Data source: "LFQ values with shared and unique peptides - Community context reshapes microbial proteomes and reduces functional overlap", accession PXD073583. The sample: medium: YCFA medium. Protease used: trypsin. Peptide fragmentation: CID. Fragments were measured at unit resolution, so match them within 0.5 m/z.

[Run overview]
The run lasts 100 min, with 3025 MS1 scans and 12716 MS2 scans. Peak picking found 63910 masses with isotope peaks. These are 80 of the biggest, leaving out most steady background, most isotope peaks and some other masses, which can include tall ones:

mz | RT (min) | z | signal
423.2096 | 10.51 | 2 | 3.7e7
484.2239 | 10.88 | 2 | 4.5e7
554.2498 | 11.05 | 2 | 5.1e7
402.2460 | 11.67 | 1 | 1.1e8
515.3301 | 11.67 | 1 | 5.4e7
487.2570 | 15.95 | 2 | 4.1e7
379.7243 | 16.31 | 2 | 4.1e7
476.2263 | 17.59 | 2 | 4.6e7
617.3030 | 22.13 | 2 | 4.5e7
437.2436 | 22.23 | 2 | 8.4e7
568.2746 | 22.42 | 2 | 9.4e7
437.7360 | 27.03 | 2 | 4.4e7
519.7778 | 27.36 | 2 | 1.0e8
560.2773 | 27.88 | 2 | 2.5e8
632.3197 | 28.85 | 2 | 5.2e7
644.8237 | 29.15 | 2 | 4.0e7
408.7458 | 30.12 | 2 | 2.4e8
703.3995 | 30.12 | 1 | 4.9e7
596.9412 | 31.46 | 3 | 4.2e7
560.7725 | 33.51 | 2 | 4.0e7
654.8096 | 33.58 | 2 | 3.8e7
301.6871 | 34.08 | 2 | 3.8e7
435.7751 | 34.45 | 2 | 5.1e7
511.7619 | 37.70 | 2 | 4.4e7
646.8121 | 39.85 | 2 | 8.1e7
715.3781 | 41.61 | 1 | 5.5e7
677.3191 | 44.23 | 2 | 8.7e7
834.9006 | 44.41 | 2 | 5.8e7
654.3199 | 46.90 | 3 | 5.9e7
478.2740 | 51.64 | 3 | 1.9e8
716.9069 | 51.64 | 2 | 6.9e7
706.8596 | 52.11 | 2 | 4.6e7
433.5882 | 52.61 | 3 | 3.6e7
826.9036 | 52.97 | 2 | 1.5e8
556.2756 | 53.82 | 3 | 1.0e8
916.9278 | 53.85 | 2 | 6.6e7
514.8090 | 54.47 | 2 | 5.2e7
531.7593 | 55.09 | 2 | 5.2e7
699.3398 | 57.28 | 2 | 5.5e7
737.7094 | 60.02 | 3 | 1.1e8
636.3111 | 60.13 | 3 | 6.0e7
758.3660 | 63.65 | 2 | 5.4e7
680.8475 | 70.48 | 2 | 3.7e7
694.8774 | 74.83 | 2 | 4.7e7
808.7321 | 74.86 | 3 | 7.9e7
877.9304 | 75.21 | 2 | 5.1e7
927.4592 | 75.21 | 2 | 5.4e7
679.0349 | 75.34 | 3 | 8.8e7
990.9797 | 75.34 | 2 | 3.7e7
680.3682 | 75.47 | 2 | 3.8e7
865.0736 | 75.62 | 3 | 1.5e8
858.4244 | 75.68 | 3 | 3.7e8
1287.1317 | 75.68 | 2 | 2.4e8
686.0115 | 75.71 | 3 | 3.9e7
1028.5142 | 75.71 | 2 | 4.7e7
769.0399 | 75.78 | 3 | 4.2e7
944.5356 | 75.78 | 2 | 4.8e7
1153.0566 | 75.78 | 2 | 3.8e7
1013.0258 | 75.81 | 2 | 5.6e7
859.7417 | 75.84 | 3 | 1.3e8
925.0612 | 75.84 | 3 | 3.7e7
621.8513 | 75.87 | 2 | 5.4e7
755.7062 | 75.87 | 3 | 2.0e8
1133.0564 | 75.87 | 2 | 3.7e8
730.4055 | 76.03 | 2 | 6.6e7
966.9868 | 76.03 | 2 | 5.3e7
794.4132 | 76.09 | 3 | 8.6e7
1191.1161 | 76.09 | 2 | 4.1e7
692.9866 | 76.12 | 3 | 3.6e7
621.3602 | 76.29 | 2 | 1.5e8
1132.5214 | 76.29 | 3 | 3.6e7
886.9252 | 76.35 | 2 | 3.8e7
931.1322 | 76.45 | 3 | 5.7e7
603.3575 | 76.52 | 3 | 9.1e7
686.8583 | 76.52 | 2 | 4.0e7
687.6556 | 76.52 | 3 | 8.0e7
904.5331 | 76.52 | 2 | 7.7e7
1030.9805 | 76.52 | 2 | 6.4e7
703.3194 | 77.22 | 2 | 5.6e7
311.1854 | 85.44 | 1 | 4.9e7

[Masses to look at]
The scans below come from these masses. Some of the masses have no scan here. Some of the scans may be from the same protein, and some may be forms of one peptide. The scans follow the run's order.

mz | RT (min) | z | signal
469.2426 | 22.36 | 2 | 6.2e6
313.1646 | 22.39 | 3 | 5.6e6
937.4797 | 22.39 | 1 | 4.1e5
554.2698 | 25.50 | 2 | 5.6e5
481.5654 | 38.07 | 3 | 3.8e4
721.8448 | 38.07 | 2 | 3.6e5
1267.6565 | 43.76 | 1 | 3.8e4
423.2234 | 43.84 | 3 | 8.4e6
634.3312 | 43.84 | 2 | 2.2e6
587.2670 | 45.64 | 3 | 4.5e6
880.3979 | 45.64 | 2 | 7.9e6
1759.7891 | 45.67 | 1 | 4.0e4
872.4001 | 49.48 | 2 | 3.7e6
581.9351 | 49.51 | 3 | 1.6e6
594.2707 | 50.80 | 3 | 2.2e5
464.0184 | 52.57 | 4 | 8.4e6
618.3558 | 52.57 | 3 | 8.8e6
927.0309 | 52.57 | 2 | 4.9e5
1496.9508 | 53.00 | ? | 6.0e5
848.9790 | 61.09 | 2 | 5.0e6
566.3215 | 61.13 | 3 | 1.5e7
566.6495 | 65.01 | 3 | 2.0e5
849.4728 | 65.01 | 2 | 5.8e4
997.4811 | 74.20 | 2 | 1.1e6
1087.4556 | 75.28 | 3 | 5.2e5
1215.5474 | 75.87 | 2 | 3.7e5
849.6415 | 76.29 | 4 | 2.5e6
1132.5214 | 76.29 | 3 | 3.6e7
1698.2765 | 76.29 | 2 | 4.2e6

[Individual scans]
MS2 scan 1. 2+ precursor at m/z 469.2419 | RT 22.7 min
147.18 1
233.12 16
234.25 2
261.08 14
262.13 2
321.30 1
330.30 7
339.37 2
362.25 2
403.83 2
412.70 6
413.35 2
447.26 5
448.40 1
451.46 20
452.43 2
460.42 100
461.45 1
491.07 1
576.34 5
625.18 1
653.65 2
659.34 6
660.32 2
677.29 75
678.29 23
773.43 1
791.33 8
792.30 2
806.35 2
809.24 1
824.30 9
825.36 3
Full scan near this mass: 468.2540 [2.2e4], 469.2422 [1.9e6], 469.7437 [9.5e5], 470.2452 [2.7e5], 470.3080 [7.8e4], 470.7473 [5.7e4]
Potential peptides: {"IFTEYHK": "very strong"}
Peaks accounted for:
233.12: a2
261.08: b2
330.30: y5-H2O++
362.25: b3
412.70: y6++
447.26: y3
448.40: y3 M+1
460.42: precursor-H2O++
576.34: y4
659.34: y5-H2O
677.29: y5
678.29: y5 M+1
791.33: b6
792.30: b6 M+1
824.30: y6
825.36: y6 M+1

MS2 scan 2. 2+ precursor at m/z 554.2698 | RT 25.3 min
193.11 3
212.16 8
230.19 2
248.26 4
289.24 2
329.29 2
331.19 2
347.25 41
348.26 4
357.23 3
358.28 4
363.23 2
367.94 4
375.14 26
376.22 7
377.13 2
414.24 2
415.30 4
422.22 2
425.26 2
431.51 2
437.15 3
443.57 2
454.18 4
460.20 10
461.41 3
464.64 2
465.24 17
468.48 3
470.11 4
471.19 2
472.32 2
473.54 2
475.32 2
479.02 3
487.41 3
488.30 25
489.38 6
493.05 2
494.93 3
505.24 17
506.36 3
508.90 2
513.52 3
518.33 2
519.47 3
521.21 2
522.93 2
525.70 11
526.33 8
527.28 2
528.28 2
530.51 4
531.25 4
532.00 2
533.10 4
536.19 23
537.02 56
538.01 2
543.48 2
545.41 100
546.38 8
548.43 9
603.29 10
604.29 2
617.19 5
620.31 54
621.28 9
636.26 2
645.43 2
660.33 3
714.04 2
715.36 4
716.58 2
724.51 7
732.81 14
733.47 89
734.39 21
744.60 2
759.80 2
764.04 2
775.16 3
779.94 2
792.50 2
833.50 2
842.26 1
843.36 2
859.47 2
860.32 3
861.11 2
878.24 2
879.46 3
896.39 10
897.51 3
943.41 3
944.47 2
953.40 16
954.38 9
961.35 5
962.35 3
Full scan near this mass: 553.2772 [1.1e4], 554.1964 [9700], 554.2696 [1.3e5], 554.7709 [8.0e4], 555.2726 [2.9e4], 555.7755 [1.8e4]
Potential peptides: {"GPGYIDEQTK": "very strong"}
Peaks accounted for:
212.16: b3
248.26: y2
347.25: a4
357.23: b4-H2O
375.14: b4
376.22: y3
377.13: y3 M+1
488.30: b5
489.38: b5 M+1
505.24: y4
506.36: y4 M+1
525.70: y9++
545.41: precursor-H2O++
603.29: b6
604.29: b6 M+1
620.31: y5
621.28: y5 M+1
715.36: y6-H2O
733.47: y6
734.39: y6 M+1
860.32: b8
879.46: y7-NH3
896.39: y7
897.51: y7 M+1
943.41: b9-H2O
953.40: y8
954.38: y8 M+1
961.35: b9
962.35: b9 M+1

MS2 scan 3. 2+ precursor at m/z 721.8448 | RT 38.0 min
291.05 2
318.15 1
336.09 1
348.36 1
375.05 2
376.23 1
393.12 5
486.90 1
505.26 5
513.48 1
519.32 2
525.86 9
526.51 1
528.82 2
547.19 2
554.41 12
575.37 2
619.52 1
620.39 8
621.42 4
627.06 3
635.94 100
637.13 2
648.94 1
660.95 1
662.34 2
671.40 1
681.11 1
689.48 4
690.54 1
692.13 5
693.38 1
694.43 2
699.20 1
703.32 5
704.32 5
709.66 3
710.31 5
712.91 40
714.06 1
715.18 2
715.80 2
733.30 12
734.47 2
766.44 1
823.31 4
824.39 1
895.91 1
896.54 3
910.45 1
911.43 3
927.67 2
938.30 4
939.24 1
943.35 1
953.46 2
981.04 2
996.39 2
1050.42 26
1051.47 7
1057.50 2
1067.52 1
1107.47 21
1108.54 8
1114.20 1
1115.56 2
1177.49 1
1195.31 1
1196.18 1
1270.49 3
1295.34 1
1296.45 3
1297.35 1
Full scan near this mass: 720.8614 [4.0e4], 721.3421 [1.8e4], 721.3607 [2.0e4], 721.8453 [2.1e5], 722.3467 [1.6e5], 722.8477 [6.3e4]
Compared with scan 2, the neutral mass is about 335.15 Da heavier. Shared peaks include that scan's y4, y5, y6, y7 and y9++. Shifted by that mass: scan 2's b4 to 710.31 (b7 here), b5 to 823.31 (b8 here), b6 to 938.30 (b9 here), b9 to 1296.45 (b12 here).
Potential peptides: {"TAYGPGYIDEQTK": "very strong"}
Peaks accounted for:
393.12: b4
505.26: y4
525.86: y9++
554.41: y10++
620.39: y5
621.42: y5 M+1
635.94: y11++
692.13: b7-H2O
710.31: b7
712.91: precursor-H2O++
733.30: y6
734.47: y6 M+1
823.31: b8
824.39: b8 M+1
896.54: y7
938.30: b9
939.24: b9 M+1
1050.42: y9
1051.47: y9 M+1
1107.47: y10
1108.54: y10 M+1
1270.49: y11
1296.45: b12
1297.35: b12 M+1

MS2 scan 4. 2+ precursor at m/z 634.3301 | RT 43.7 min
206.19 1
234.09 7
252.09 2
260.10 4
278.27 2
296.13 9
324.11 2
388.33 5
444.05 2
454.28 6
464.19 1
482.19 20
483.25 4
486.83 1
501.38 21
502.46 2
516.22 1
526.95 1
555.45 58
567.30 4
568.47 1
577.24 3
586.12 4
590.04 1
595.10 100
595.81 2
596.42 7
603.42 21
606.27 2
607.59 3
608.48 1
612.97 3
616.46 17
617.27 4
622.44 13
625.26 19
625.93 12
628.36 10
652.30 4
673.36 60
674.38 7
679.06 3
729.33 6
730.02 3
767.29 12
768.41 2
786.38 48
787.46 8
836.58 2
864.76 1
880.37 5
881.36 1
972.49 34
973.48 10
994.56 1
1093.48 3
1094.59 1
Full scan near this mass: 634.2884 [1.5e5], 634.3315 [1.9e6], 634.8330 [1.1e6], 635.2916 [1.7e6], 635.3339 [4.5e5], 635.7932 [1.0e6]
Potential peptides: {"GTHWIGDINVR": "very strong"}
Peaks accounted for:
296.13: b3
388.33: y3
454.28: a4
464.19: b4-H2O
482.19: b4
501.38: y4
502.46: y4 M+1
555.45: y9++
567.30: a5
577.24: b5-H2O
595.10: b5
616.46: y5
617.27: y5 M+1
625.26: precursor-H2O++
652.30: b6
673.36: y6
674.38: y6 M+1
767.29: b7
786.38: y7
787.46: y7 M+1
880.37: b8
881.36: b8 M+1
972.49: y8
973.48: y8 M+1
1093.48: b10
1094.59: b10 M+1

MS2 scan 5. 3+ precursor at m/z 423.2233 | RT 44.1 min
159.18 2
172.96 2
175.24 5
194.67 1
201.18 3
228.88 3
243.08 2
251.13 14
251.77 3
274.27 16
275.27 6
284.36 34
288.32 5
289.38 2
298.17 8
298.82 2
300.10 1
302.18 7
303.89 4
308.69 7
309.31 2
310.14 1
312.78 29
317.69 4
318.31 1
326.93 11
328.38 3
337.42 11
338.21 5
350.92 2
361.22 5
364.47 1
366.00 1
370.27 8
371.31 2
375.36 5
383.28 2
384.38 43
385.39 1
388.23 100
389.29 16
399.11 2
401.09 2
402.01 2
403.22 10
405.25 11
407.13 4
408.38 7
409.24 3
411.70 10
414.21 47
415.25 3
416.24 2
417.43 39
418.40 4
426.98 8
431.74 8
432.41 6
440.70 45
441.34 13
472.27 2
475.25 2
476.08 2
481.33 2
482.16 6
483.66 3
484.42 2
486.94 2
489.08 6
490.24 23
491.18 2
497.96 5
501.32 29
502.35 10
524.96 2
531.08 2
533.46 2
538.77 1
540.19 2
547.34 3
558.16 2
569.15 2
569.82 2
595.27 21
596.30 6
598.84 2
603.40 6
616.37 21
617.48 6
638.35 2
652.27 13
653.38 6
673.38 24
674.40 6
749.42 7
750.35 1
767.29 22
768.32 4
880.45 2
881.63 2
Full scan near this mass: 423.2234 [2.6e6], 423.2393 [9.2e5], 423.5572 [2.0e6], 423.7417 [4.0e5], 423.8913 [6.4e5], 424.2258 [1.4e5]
Same neutral mass as scan 4, in a different charge state and at about the same time. The peaks in common include that scan's b5, b6, b7, b8, y3, y4, y5 and y6.
Potential peptides: {"GTHWIGDINVR": "very strong"}
Peaks accounted for:
175.24: y1
251.13: y4++
274.27: y2
298.17: b5++
308.69: y5++
326.93: b6++
337.42: y6++
370.27: y3-H2O
371.31: y3-H2O M+1
384.38: b7++
388.23: y3
389.29: y3 M+1
417.43: precursor-H2O+++
431.74: b8-H2O++
440.70: b8++
482.16: b4
501.32: y4
502.35: y4 M+1
595.27: b5
596.30: b5 M+1
616.37: y5
617.48: y5 M+1
652.27: b6
653.38: b6 M+1
673.38: y6
674.40: y6 M+1
767.29: b7
768.32: b7 M+1
880.45: b8

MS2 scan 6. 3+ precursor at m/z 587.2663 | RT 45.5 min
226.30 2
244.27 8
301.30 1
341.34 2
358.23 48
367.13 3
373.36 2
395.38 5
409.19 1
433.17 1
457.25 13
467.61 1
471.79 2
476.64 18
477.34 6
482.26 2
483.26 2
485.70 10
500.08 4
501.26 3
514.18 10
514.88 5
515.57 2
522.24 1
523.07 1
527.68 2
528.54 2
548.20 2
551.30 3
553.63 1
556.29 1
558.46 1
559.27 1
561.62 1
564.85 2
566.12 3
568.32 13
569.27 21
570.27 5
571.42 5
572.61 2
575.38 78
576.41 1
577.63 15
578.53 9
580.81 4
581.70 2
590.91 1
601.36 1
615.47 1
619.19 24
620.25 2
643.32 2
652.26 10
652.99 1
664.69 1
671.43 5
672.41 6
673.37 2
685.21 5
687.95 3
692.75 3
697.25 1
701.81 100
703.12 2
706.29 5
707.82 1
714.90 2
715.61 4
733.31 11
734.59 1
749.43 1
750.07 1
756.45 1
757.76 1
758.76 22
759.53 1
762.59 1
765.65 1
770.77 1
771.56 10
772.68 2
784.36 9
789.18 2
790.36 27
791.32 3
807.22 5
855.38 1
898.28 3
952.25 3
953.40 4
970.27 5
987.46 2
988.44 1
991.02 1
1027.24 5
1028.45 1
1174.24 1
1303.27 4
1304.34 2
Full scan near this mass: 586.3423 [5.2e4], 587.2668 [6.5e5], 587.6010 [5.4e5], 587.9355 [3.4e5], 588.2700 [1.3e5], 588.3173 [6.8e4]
Potential peptides: {"M[Oxidation]AEEAASTYGFEVNPK": "very strong"}
Peaks accounted for:
244.27: y2
358.23: y3
367.13: y6++
457.25: y4
476.64: b9-H2O++
485.70: b9++
514.18: b10++
568.32: y5-H2O
569.27: y5-NH3
570.27: y5-NH3 M+1
619.19: b6
620.25: b6 M+1
643.32: b12-H2O++
652.26: b12++
692.75: b13-H2O++
701.81: b13++
706.29: b7
733.31: y6
758.76: b14++
771.56: y14++
790.36: y7
791.32: y7 M+1
953.40: y8
970.27: b9
1027.24: b10

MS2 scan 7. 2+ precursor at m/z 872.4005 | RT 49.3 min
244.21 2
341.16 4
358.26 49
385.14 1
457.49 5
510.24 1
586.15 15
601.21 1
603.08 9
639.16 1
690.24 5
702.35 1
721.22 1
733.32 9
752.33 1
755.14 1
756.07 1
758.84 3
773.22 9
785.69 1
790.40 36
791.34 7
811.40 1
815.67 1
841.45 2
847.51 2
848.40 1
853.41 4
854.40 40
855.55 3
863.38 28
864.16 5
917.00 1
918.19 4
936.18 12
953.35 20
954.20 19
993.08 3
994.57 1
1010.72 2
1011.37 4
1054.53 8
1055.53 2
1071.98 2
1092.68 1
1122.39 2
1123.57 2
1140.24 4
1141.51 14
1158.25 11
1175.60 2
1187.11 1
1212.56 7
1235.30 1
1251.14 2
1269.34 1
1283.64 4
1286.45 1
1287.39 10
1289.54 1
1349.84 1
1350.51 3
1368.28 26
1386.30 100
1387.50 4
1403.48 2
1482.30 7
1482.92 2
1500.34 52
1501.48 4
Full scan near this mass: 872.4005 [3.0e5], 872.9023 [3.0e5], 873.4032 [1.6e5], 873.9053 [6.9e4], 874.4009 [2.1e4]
Relative to scan 6, this peptide measures about 15.99 Da lighter. The peaks in common include that scan's y3, y6, y7 and y8. Shifted by that mass: that scan's b6 to 603.08, b7 to 690.24, b10 to 1011.37.
Potential peptides: {"MAEEAASTYGFEVNPK": "very strong"}
Peaks accounted for:
341.16: y3-NH3
358.26: y3
586.15: y5
603.08: b6
690.24: b7
733.32: y6
773.22: b8-H2O or y7-NH3
790.40: y7
863.38: precursor-H2O++
936.18: b9-H2O or y8-NH3
953.35: y8
1011.37: b10
1054.53: y9
1055.53: y9 M+1
1123.57: y10-H2O
1140.24: b11-H2O
1141.51: y10
1158.25: b11
1212.56: y11
1283.64: y12
1287.39: b12
1368.28: b13-H2O
1386.30: b13
1500.34: b14
1501.48: b14 M+1

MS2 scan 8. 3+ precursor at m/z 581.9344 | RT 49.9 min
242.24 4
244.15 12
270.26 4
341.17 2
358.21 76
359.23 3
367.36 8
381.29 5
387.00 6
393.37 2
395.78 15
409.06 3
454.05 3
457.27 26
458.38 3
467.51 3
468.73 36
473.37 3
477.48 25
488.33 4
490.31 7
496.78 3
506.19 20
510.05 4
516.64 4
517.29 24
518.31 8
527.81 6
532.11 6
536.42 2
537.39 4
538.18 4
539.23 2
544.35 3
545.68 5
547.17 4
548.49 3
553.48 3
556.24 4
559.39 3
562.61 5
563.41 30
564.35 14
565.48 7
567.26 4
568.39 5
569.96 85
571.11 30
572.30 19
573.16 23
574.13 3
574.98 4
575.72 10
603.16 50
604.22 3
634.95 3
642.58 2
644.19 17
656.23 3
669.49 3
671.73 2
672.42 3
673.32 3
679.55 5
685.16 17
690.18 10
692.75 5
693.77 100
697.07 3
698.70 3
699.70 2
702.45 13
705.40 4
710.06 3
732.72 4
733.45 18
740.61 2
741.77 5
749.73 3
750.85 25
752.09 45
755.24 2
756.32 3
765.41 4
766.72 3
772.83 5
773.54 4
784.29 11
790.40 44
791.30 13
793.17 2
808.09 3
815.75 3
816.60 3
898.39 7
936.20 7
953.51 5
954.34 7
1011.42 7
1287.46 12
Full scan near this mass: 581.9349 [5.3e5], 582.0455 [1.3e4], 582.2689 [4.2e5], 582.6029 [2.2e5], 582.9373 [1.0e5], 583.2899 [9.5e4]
Same neutral mass as scan 7, at another charge. Shared peaks include scan 7's b6, b7, b10, b12, y3, y6, y7 and y8.
Potential peptides: {"MAEEAASTYGFEVNPK": "very strong"}
Peaks accounted for:
244.15: y2
341.17: y3-NH3
358.21: y3
359.23: y3 M+1
367.36: y6++
395.78: y7++
457.27: y4
458.38: y4 M+1
477.48: y8++
506.19: b10++
527.81: y9++
532.11: b5
603.16: b6
604.22: b6 M+1
644.19: b12++
690.18: b7
693.77: b13++
733.45: y6
750.85: b14++
790.40: y7
953.51: y8
954.34: b9
1011.42: b10
1287.46: b12

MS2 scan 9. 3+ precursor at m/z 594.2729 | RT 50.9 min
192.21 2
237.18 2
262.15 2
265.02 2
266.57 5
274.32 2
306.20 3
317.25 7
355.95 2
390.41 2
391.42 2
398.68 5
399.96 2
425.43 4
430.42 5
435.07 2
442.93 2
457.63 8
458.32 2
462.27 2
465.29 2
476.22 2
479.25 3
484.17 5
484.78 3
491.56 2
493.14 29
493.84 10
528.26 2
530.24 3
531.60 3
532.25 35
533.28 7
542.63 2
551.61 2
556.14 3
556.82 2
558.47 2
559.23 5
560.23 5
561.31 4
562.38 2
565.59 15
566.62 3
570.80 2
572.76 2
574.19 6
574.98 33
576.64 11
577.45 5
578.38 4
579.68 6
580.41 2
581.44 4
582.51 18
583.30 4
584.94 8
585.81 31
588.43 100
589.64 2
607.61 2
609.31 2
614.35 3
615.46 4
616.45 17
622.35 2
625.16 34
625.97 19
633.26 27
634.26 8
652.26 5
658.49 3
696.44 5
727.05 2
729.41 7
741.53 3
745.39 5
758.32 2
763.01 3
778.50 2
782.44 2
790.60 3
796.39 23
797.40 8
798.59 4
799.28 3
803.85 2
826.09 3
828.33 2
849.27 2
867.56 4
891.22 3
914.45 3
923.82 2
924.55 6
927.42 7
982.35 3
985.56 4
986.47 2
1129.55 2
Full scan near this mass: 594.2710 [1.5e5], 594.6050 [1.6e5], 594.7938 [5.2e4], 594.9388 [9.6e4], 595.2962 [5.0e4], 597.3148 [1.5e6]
Potential peptides: {"THN[Deamidated]QAVFDAYTPEMR": "moderate", "THNQ[Deamidated]AVFDAYTPEMR": "very weak"}
Same sequence; the site is what is uncertain.
Peaks accounted for (top candidate):
306.20: y2
493.14: b9++
532.25: y4
533.28: y4 M+1
565.59: y9++
574.98: b10++
588.43: precursor-H2O+++
625.16: b11++
633.26: y5
652.26: b6
796.39: y6
797.40: y6 M+1
799.28: b7
914.45: b8
982.35: y8
985.56: b9
986.47: b9 M+1
1129.55: y9

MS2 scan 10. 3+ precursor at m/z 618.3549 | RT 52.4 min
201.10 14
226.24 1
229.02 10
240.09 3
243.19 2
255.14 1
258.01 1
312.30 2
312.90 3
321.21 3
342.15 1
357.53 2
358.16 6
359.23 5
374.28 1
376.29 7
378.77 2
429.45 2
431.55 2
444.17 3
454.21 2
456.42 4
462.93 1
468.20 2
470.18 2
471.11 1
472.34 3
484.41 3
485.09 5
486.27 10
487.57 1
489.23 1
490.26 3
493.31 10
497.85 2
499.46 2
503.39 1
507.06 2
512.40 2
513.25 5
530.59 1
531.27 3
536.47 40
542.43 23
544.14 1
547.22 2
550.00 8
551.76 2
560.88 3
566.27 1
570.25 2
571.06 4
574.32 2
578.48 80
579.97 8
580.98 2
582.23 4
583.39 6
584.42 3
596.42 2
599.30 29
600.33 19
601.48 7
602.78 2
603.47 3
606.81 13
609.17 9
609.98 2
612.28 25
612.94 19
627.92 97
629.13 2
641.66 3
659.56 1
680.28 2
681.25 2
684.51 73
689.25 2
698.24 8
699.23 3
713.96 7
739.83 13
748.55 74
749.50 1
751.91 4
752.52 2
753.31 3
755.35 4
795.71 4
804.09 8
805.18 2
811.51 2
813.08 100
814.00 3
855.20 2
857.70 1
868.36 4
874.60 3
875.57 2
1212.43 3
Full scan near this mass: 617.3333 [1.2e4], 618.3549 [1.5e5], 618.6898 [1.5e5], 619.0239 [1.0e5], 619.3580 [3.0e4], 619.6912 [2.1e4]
Potential peptides: {"DLEQIVGLQTDKPLKR": "very strong"}
Peaks accounted for:
201.10: a2
229.02: b2
358.16: b3
486.27: b4
493.31: y8++
513.25: y4
536.47: y14-H2O+++
542.43: y14+++
578.48: y10++
579.97: y15+++
582.23: b5-NH3
599.30: b5
606.81: b11++
612.28: precursor-H2O+++
627.92: y11++
684.51: y12++
698.24: b6
699.23: b6 M+1
739.83: y13-H2O++ or y13-NH3++
748.55: y13++
755.35: b7
813.08: y14++
868.36: b8
1212.43: b11

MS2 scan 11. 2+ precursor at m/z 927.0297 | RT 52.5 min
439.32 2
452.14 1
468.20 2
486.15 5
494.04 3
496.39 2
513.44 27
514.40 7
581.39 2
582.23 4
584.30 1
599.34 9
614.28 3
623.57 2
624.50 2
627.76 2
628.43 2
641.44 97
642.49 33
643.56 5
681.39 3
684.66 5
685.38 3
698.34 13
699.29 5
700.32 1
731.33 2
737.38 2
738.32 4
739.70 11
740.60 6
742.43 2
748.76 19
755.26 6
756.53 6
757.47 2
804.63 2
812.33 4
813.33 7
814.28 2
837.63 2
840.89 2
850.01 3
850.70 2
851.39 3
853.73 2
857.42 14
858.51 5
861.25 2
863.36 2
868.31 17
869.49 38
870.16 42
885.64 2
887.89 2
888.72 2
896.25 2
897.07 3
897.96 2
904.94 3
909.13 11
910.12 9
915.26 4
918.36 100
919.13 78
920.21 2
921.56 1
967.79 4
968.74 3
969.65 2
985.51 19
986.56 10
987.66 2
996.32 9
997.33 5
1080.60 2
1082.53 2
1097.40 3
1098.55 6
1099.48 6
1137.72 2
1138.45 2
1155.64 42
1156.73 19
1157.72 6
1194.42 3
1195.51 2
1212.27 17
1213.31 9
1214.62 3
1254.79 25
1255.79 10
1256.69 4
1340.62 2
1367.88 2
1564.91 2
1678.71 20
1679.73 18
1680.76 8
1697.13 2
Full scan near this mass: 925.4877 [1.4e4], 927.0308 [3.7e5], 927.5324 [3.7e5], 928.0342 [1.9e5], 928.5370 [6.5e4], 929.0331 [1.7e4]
The same neutral mass as scan 10, at another charge and at about the same time. The peaks in common include scan 10's b4, b5, b6, b7, b8, b11, y4 and y13++.
Potential peptides: {"DLEQIVGLQTDKPLKR": "very strong"}
Peaks accounted for:
486.15: b4
513.44: y4
514.40: y4 M+1
582.23: b5-NH3
599.34: b5
641.44: y5
642.49: y5 M+1
681.39: b6-NH3
698.34: b6
699.29: b6 M+1
748.76: y13++
755.26: b7
756.53: y6
757.47: y6 M+1
851.39: b8-NH3
857.42: y7
858.51: y7 M+1
868.31: b8
869.49: y15++
918.36: precursor-H2O++
985.51: y8
986.56: y8 M+1
996.32: b9
997.33: b9 M+1
1097.40: b10
1098.55: y9
1137.72: y10-H2O
1155.64: y10
1156.73: y10 M+1
1194.42: b11-H2O
1212.27: b11
1213.31: b11 M+1
1254.79: y11
1255.79: y11 M+1
1340.62: b12
1367.88: y12
1678.71: b15
1679.73: b15 M+1

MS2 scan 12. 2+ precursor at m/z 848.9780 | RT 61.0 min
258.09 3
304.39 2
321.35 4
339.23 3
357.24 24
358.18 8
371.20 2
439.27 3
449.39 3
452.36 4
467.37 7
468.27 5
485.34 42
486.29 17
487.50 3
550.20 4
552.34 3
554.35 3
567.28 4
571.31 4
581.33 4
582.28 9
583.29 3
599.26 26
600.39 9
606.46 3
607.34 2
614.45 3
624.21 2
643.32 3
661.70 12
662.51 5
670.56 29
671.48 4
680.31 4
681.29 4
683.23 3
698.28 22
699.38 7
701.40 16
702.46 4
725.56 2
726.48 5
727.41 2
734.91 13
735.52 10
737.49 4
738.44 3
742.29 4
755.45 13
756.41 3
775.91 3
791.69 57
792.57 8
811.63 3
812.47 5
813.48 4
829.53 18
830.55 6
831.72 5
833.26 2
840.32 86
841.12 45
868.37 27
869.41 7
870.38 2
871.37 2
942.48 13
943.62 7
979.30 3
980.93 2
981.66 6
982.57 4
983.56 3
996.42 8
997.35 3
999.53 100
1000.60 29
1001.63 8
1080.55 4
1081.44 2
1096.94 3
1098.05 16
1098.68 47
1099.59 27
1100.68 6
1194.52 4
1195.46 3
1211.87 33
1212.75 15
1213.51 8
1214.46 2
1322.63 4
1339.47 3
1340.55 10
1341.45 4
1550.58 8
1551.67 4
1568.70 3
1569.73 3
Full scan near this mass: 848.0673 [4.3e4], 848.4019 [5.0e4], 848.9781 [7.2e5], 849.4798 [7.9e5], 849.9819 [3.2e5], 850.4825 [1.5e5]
Against scan 10, this peptide measures about 156.10 Da lighter. Shared peaks include scan 10's b5, b6, b7 and b8. Shifted by that mass, divided by the ion's charge: scan 10's y4 to 357.24 (y3 here), y14++ to 734.91 (y13++ here).
Potential peptides: {"DLEQIVGLQTDKPLK": "very strong"}
Peaks accounted for:
339.23: y3-H2O
357.24: y3
467.37: y4-H2O
485.34: y4
571.31: a5
581.33: b5-H2O
582.28: b5-NH3
599.26: b5
670.56: y12++ or a6
680.31: b6-H2O
698.28: b6
699.38: b6 M+1
701.40: y6
702.46: y6 M+1
734.91: y13++
737.49: b7-H2O
755.45: b7
756.41: b7 M+1
791.69: y14++
812.47: y7-NH3
813.48: y7-NH3 M+1
829.53: y7
830.55: y7 M+1
840.32: precursor-H2O++
868.37: b8
869.41: b8 M+1
942.48: y8
943.62: y8 M+1
981.66: y9-H2O
996.42: b9
997.35: b9 M+1
999.53: y9
1000.60: y9 M+1
1098.68: y10
1099.59: y10 M+1
1211.87: y11
1340.55: b12
1341.45: b12 M+1

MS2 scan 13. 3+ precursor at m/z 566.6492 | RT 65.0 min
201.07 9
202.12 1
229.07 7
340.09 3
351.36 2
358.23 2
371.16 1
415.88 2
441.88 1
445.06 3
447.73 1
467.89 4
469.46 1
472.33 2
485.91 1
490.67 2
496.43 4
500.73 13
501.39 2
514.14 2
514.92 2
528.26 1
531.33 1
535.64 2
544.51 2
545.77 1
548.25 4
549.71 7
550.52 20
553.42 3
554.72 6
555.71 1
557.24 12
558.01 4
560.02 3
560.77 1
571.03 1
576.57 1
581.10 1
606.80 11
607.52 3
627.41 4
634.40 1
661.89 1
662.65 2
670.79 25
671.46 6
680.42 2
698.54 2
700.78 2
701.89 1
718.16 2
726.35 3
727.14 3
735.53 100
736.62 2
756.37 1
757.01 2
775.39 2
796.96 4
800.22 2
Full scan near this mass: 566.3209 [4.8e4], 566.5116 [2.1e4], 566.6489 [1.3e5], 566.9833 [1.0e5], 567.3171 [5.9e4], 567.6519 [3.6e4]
Against scan 10, the neutral mass is about 155.12 Da lighter. The peaks in common include scan 10's b2 and b6. Moved by the same mass, divided by the ion's charge: that scan's y10++ to 500.73 (y9++ here), y11++ to 550.52 (y10++ here), y12++ to 606.80 (y11++ here), y13++ to 670.79 (y12++ here), y14++ to 735.53 (y13++ here).
Potential peptides: {"DLEQIVGLQ[Deamidated]TDKPLK": "strong"}
Peaks accounted for:
201.07: a2
229.07: b2
500.73: y9++
550.52: y10++
606.80: y11++
670.79: y12++
680.42: b6-H2O
698.54: b6
735.53: y13++

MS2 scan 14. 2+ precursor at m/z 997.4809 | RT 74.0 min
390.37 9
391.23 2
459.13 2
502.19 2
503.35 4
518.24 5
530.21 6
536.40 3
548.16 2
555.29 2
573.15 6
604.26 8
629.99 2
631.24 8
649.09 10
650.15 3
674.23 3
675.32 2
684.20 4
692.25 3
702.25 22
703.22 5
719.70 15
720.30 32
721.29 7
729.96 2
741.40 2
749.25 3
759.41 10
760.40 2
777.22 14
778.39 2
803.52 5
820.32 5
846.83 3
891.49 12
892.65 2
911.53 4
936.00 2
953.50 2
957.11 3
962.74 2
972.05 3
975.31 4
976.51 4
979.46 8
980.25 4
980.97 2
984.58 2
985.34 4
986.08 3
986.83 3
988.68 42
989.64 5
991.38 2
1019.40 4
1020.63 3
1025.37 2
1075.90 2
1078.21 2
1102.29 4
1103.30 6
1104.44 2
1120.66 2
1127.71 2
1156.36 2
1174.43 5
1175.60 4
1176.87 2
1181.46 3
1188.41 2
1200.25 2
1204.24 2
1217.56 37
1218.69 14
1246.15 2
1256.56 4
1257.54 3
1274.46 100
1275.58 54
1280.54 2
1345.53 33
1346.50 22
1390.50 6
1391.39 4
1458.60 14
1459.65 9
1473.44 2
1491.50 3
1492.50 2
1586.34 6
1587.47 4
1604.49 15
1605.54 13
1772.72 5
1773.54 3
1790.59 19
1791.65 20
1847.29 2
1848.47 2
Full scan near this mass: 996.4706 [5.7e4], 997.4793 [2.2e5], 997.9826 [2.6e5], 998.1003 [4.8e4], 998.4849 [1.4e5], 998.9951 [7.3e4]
Potential peptides: {"GDESFLAGPTQATDTLWGK": "very strong"}
Peaks accounted for:
390.37: y3
391.23: y3 M+1
503.35: y4
604.26: y5
631.24: b6-H2O
649.09: b6
650.15: b6 M+1
692.25: a7
702.25: b7-H2O or y6-NH3
720.30: b7
721.29: b7 M+1
749.25: a8
759.41: b8-H2O
760.40: b8-H2O M+1
777.22: b8
778.39: b8 M+1
820.32: y7
846.83: y16++
891.49: y8
892.65: y8 M+1
975.31: b10
988.68: precursor-H2O++
1019.40: y9
1156.36: b12-H2O
1174.43: b12
1175.60: b12 M+1
1217.56: y11
1218.69: y11 M+1
1256.56: y12-H2O
1274.46: y12
1275.58: y12 M+1
1345.53: y13
1346.50: y13 M+1
1390.50: b14
1391.39: b14 M+1
1458.60: y14
1459.65: y14 M+1
1473.44: b15-H2O
1491.50: b15
1492.50: b15 M+1
1604.49: b16
1772.72: b17-H2O
1790.59: b17
1791.65: b17 M+1

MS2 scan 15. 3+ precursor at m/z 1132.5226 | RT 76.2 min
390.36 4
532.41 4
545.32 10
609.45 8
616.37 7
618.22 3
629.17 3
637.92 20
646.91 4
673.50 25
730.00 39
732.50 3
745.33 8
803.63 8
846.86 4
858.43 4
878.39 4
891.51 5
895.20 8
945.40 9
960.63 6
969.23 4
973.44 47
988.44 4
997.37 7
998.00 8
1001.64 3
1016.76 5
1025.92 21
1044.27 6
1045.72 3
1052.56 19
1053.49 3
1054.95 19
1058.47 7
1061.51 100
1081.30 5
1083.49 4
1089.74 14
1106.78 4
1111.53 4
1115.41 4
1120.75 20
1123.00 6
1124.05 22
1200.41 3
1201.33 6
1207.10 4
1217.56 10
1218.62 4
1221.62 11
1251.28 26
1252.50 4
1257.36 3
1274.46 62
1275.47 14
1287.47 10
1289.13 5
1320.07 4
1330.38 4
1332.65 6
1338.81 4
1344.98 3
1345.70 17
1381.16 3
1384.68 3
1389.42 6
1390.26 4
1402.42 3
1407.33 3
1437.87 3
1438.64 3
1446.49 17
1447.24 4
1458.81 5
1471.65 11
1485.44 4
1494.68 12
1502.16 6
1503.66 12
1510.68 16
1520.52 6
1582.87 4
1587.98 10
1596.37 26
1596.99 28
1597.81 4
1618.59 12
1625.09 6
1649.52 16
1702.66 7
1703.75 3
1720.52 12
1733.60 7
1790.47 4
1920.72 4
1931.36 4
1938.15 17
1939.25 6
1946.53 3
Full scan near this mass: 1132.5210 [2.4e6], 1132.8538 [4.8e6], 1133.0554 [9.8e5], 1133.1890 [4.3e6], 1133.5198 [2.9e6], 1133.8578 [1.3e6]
Relative to scan 14, this peptide measures about 1401.60 Da heavier. The peaks in common include that scan's y3, y8, y11, y12, y13, y14 and y16++.
Potential peptides: {"DFIQNNYTQYDGDESFLAGPTQATDTLWGK": "very strong"}
Peaks accounted for:
390.36: y3
609.45: y11++
618.22: b5
637.92: y12++
673.50: y13++
730.00: y14++
732.50: b6
803.63: y15++
846.86: y16++
878.39: b7-NH3
891.51: y8
1025.92: b17++
1052.56: b18-H2O++
1054.95: y20++
1061.51: b18++
1120.75: y10
1217.56: y11
1218.62: y11 M+1
1251.28: y23++
1274.46: y12
1275.47: y12 M+1
1287.47: b10
1332.65: y24++
1345.70: y13
1384.68: b11-H2O
1446.49: y26++
1458.81: y14
1494.68: b27-H2O++
1503.66: b27++
1510.68: y27++
1587.98: b28-H2O++ or y15-H2O
1596.99: b28++

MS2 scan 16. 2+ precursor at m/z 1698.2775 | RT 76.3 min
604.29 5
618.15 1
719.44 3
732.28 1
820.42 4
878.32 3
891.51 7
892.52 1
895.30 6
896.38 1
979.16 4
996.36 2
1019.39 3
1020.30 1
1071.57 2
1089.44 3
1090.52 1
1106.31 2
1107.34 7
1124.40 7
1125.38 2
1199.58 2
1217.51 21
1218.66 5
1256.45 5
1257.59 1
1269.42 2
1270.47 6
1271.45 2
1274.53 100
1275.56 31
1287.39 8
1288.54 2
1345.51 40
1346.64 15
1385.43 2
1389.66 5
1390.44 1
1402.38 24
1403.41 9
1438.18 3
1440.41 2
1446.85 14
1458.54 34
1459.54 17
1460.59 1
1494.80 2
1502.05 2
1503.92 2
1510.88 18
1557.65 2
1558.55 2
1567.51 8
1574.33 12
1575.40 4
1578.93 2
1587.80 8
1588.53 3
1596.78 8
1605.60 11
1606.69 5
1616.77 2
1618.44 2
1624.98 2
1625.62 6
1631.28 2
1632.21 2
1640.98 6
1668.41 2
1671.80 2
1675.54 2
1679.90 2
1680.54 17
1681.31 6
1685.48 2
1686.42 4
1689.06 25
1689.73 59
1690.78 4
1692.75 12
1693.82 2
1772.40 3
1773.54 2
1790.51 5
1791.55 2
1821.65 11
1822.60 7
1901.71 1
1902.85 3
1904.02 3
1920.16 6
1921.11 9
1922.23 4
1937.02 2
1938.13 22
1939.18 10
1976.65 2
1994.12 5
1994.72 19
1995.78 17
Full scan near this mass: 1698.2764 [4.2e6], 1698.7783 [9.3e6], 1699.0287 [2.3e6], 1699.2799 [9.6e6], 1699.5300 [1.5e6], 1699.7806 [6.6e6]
The same neutral mass as scan 15, at another charge and at about the same time. The peaks in common include scan 15's b10, y8, y11, y12, y13, y14, y26++ and y27++.
Potential peptides: {"DFIQNNYTQYDGDESFLAGPTQATDTLWGK": "very strong"}
Peaks accounted for:
604.29: y5
719.44: y6
820.42: y7
878.32: b7-NH3
891.51: y8
892.52: y8 M+1
895.30: b7
896.38: b7 M+1
979.16: b8-NH3
996.36: b8
1019.39: y9
1020.30: y9 M+1
1106.31: b9-H2O
1107.34: b9-NH3
1124.40: b9
1125.38: b9 M+1
1217.51: y11
1218.66: y11 M+1
1256.45: y12-H2O
1270.47: b10-NH3
1271.45: b10-NH3 M+1
1274.53: y12
1275.56: y12 M+1
1287.39: b10
1288.54: b10 M+1
1345.51: y13
1346.64: y13 M+1
1389.66: y25++
1402.38: b11
1403.41: b11 M+1
1446.85: y26++
1458.54: y14
1510.88: y27++
1557.65: b13-NH3
1558.55: b13-NH3 M+1
1567.51: y28++
1574.33: b13
1575.40: b13 M+1
1587.80: y15-H2O
1605.60: y15
1606.69: y15 M+1
1685.48: b14-H2O
1686.42: b14-NH3
1689.06: precursor-H2O++
1692.75: y16
1693.82: y16 M+1
1772.40: b15-H2O
1790.51: b15
1791.55: b15 M+1
1821.65: y17
1822.60: y17 M+1

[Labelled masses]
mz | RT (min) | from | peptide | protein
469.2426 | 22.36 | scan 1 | IFTEYHK | Formate acetyltransferase (A0A1M5ZWD1)
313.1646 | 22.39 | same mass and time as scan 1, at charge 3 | IFTEYHK | Formate acetyltransferase (A0A1M5ZWD1)
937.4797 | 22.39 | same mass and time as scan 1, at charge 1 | IFTEYHK | Formate acetyltransferase (A0A1M5ZWD1)
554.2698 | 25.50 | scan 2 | GPGYIDEQTK | Formate acetyltransferase (A0A1M5ZWD1)
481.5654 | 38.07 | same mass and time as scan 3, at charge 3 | TAYGPGYIDEQTK | Formate acetyltransferase (A0A1M5ZWD1)
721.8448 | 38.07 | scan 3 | TAYGPGYIDEQTK | Formate acetyltransferase (A0A1M5ZWD1)
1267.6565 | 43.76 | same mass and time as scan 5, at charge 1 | GTHWIGDINVR | Formate acetyltransferase (A0A1M5ZWD1)
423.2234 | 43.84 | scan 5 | GTHWIGDINVR | Formate acetyltransferase (A0A1M5ZWD1)
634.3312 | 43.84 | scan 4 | GTHWIGDINVR | Formate acetyltransferase (A0A1M5ZWD1)
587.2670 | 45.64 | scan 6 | M[Oxidation]AEEAASTYGFEVNPK | Formate acetyltransferase (A0A1M5ZWD1)
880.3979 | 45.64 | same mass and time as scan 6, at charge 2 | M[Oxidation]AEEAASTYGFEVNPK | Formate acetyltransferase (A0A1M5ZWD1)
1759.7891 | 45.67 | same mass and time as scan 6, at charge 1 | M[Oxidation]AEEAASTYGFEVNPK | Formate acetyltransferase (A0A1M5ZWD1)
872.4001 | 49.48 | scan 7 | MAEEAASTYGFEVNPK | Formate acetyltransferase (A0A1M5ZWD1)
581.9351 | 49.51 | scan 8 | MAEEAASTYGFEVNPK | Formate acetyltransferase (A0A1M5ZWD1)
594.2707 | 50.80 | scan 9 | THN[Deamidated]QAVFDAYTPEMR (site uncertain) | Formate acetyltransferase (A0A1M5ZWD1)
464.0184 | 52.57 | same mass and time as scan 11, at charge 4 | DLEQIVGLQTDKPLKR | Formate acetyltransferase (A0A1M5ZWD1)
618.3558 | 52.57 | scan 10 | DLEQIVGLQTDKPLKR | Formate acetyltransferase (A0A1M5ZWD1)
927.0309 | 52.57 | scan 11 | DLEQIVGLQTDKPLKR | Formate acetyltransferase (A0A1M5ZWD1)
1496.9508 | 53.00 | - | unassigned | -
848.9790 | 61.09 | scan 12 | DLEQIVGLQTDKPLK | Formate acetyltransferase (A0A1M5ZWD1)
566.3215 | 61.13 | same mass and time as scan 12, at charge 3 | DLEQIVGLQTDKPLK | Formate acetyltransferase (A0A1M5ZWD1)
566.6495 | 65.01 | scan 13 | DLEQIVGLQ[Deamidated]TDKPLK | Formate acetyltransferase (A0A1M5ZWD1)
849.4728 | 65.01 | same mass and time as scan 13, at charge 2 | DLEQIVGLQ[Deamidated]TDKPLK | Formate acetyltransferase (A0A1M5ZWD1)
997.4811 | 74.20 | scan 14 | GDESFLAGPTQATDTLWGK | Formate acetyltransferase (A0A1M5ZWD1)
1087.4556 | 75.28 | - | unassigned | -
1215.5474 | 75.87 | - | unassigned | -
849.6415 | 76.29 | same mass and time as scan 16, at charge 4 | DFIQNNYTQYDGDESFLAGPTQATDTLWGK | Formate acetyltransferase (A0A1M5ZWD1)
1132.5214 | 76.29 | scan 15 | DFIQNNYTQYDGDESFLAGPTQATDTLWGK | Formate acetyltransferase (A0A1M5ZWD1)
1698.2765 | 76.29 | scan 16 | DFIQNNYTQYDGDESFLAGPTQATDTLWGK | Formate acetyltransferase (A0A1M5ZWD1)

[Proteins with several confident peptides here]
- Scans 1, 2, 3, 4, 5, 6, 7, 8, 9, 10, 11, 12, 13, 14, 15 and 16: 10 peptides of Formate acetyltransferase (SAMN02745229_02783, A0A1M5ZWD1, Butyrivibrio fibrisolvens). These scans cover residues 20-60, 86-114, 124-139 and 143-164 of its 764 residues.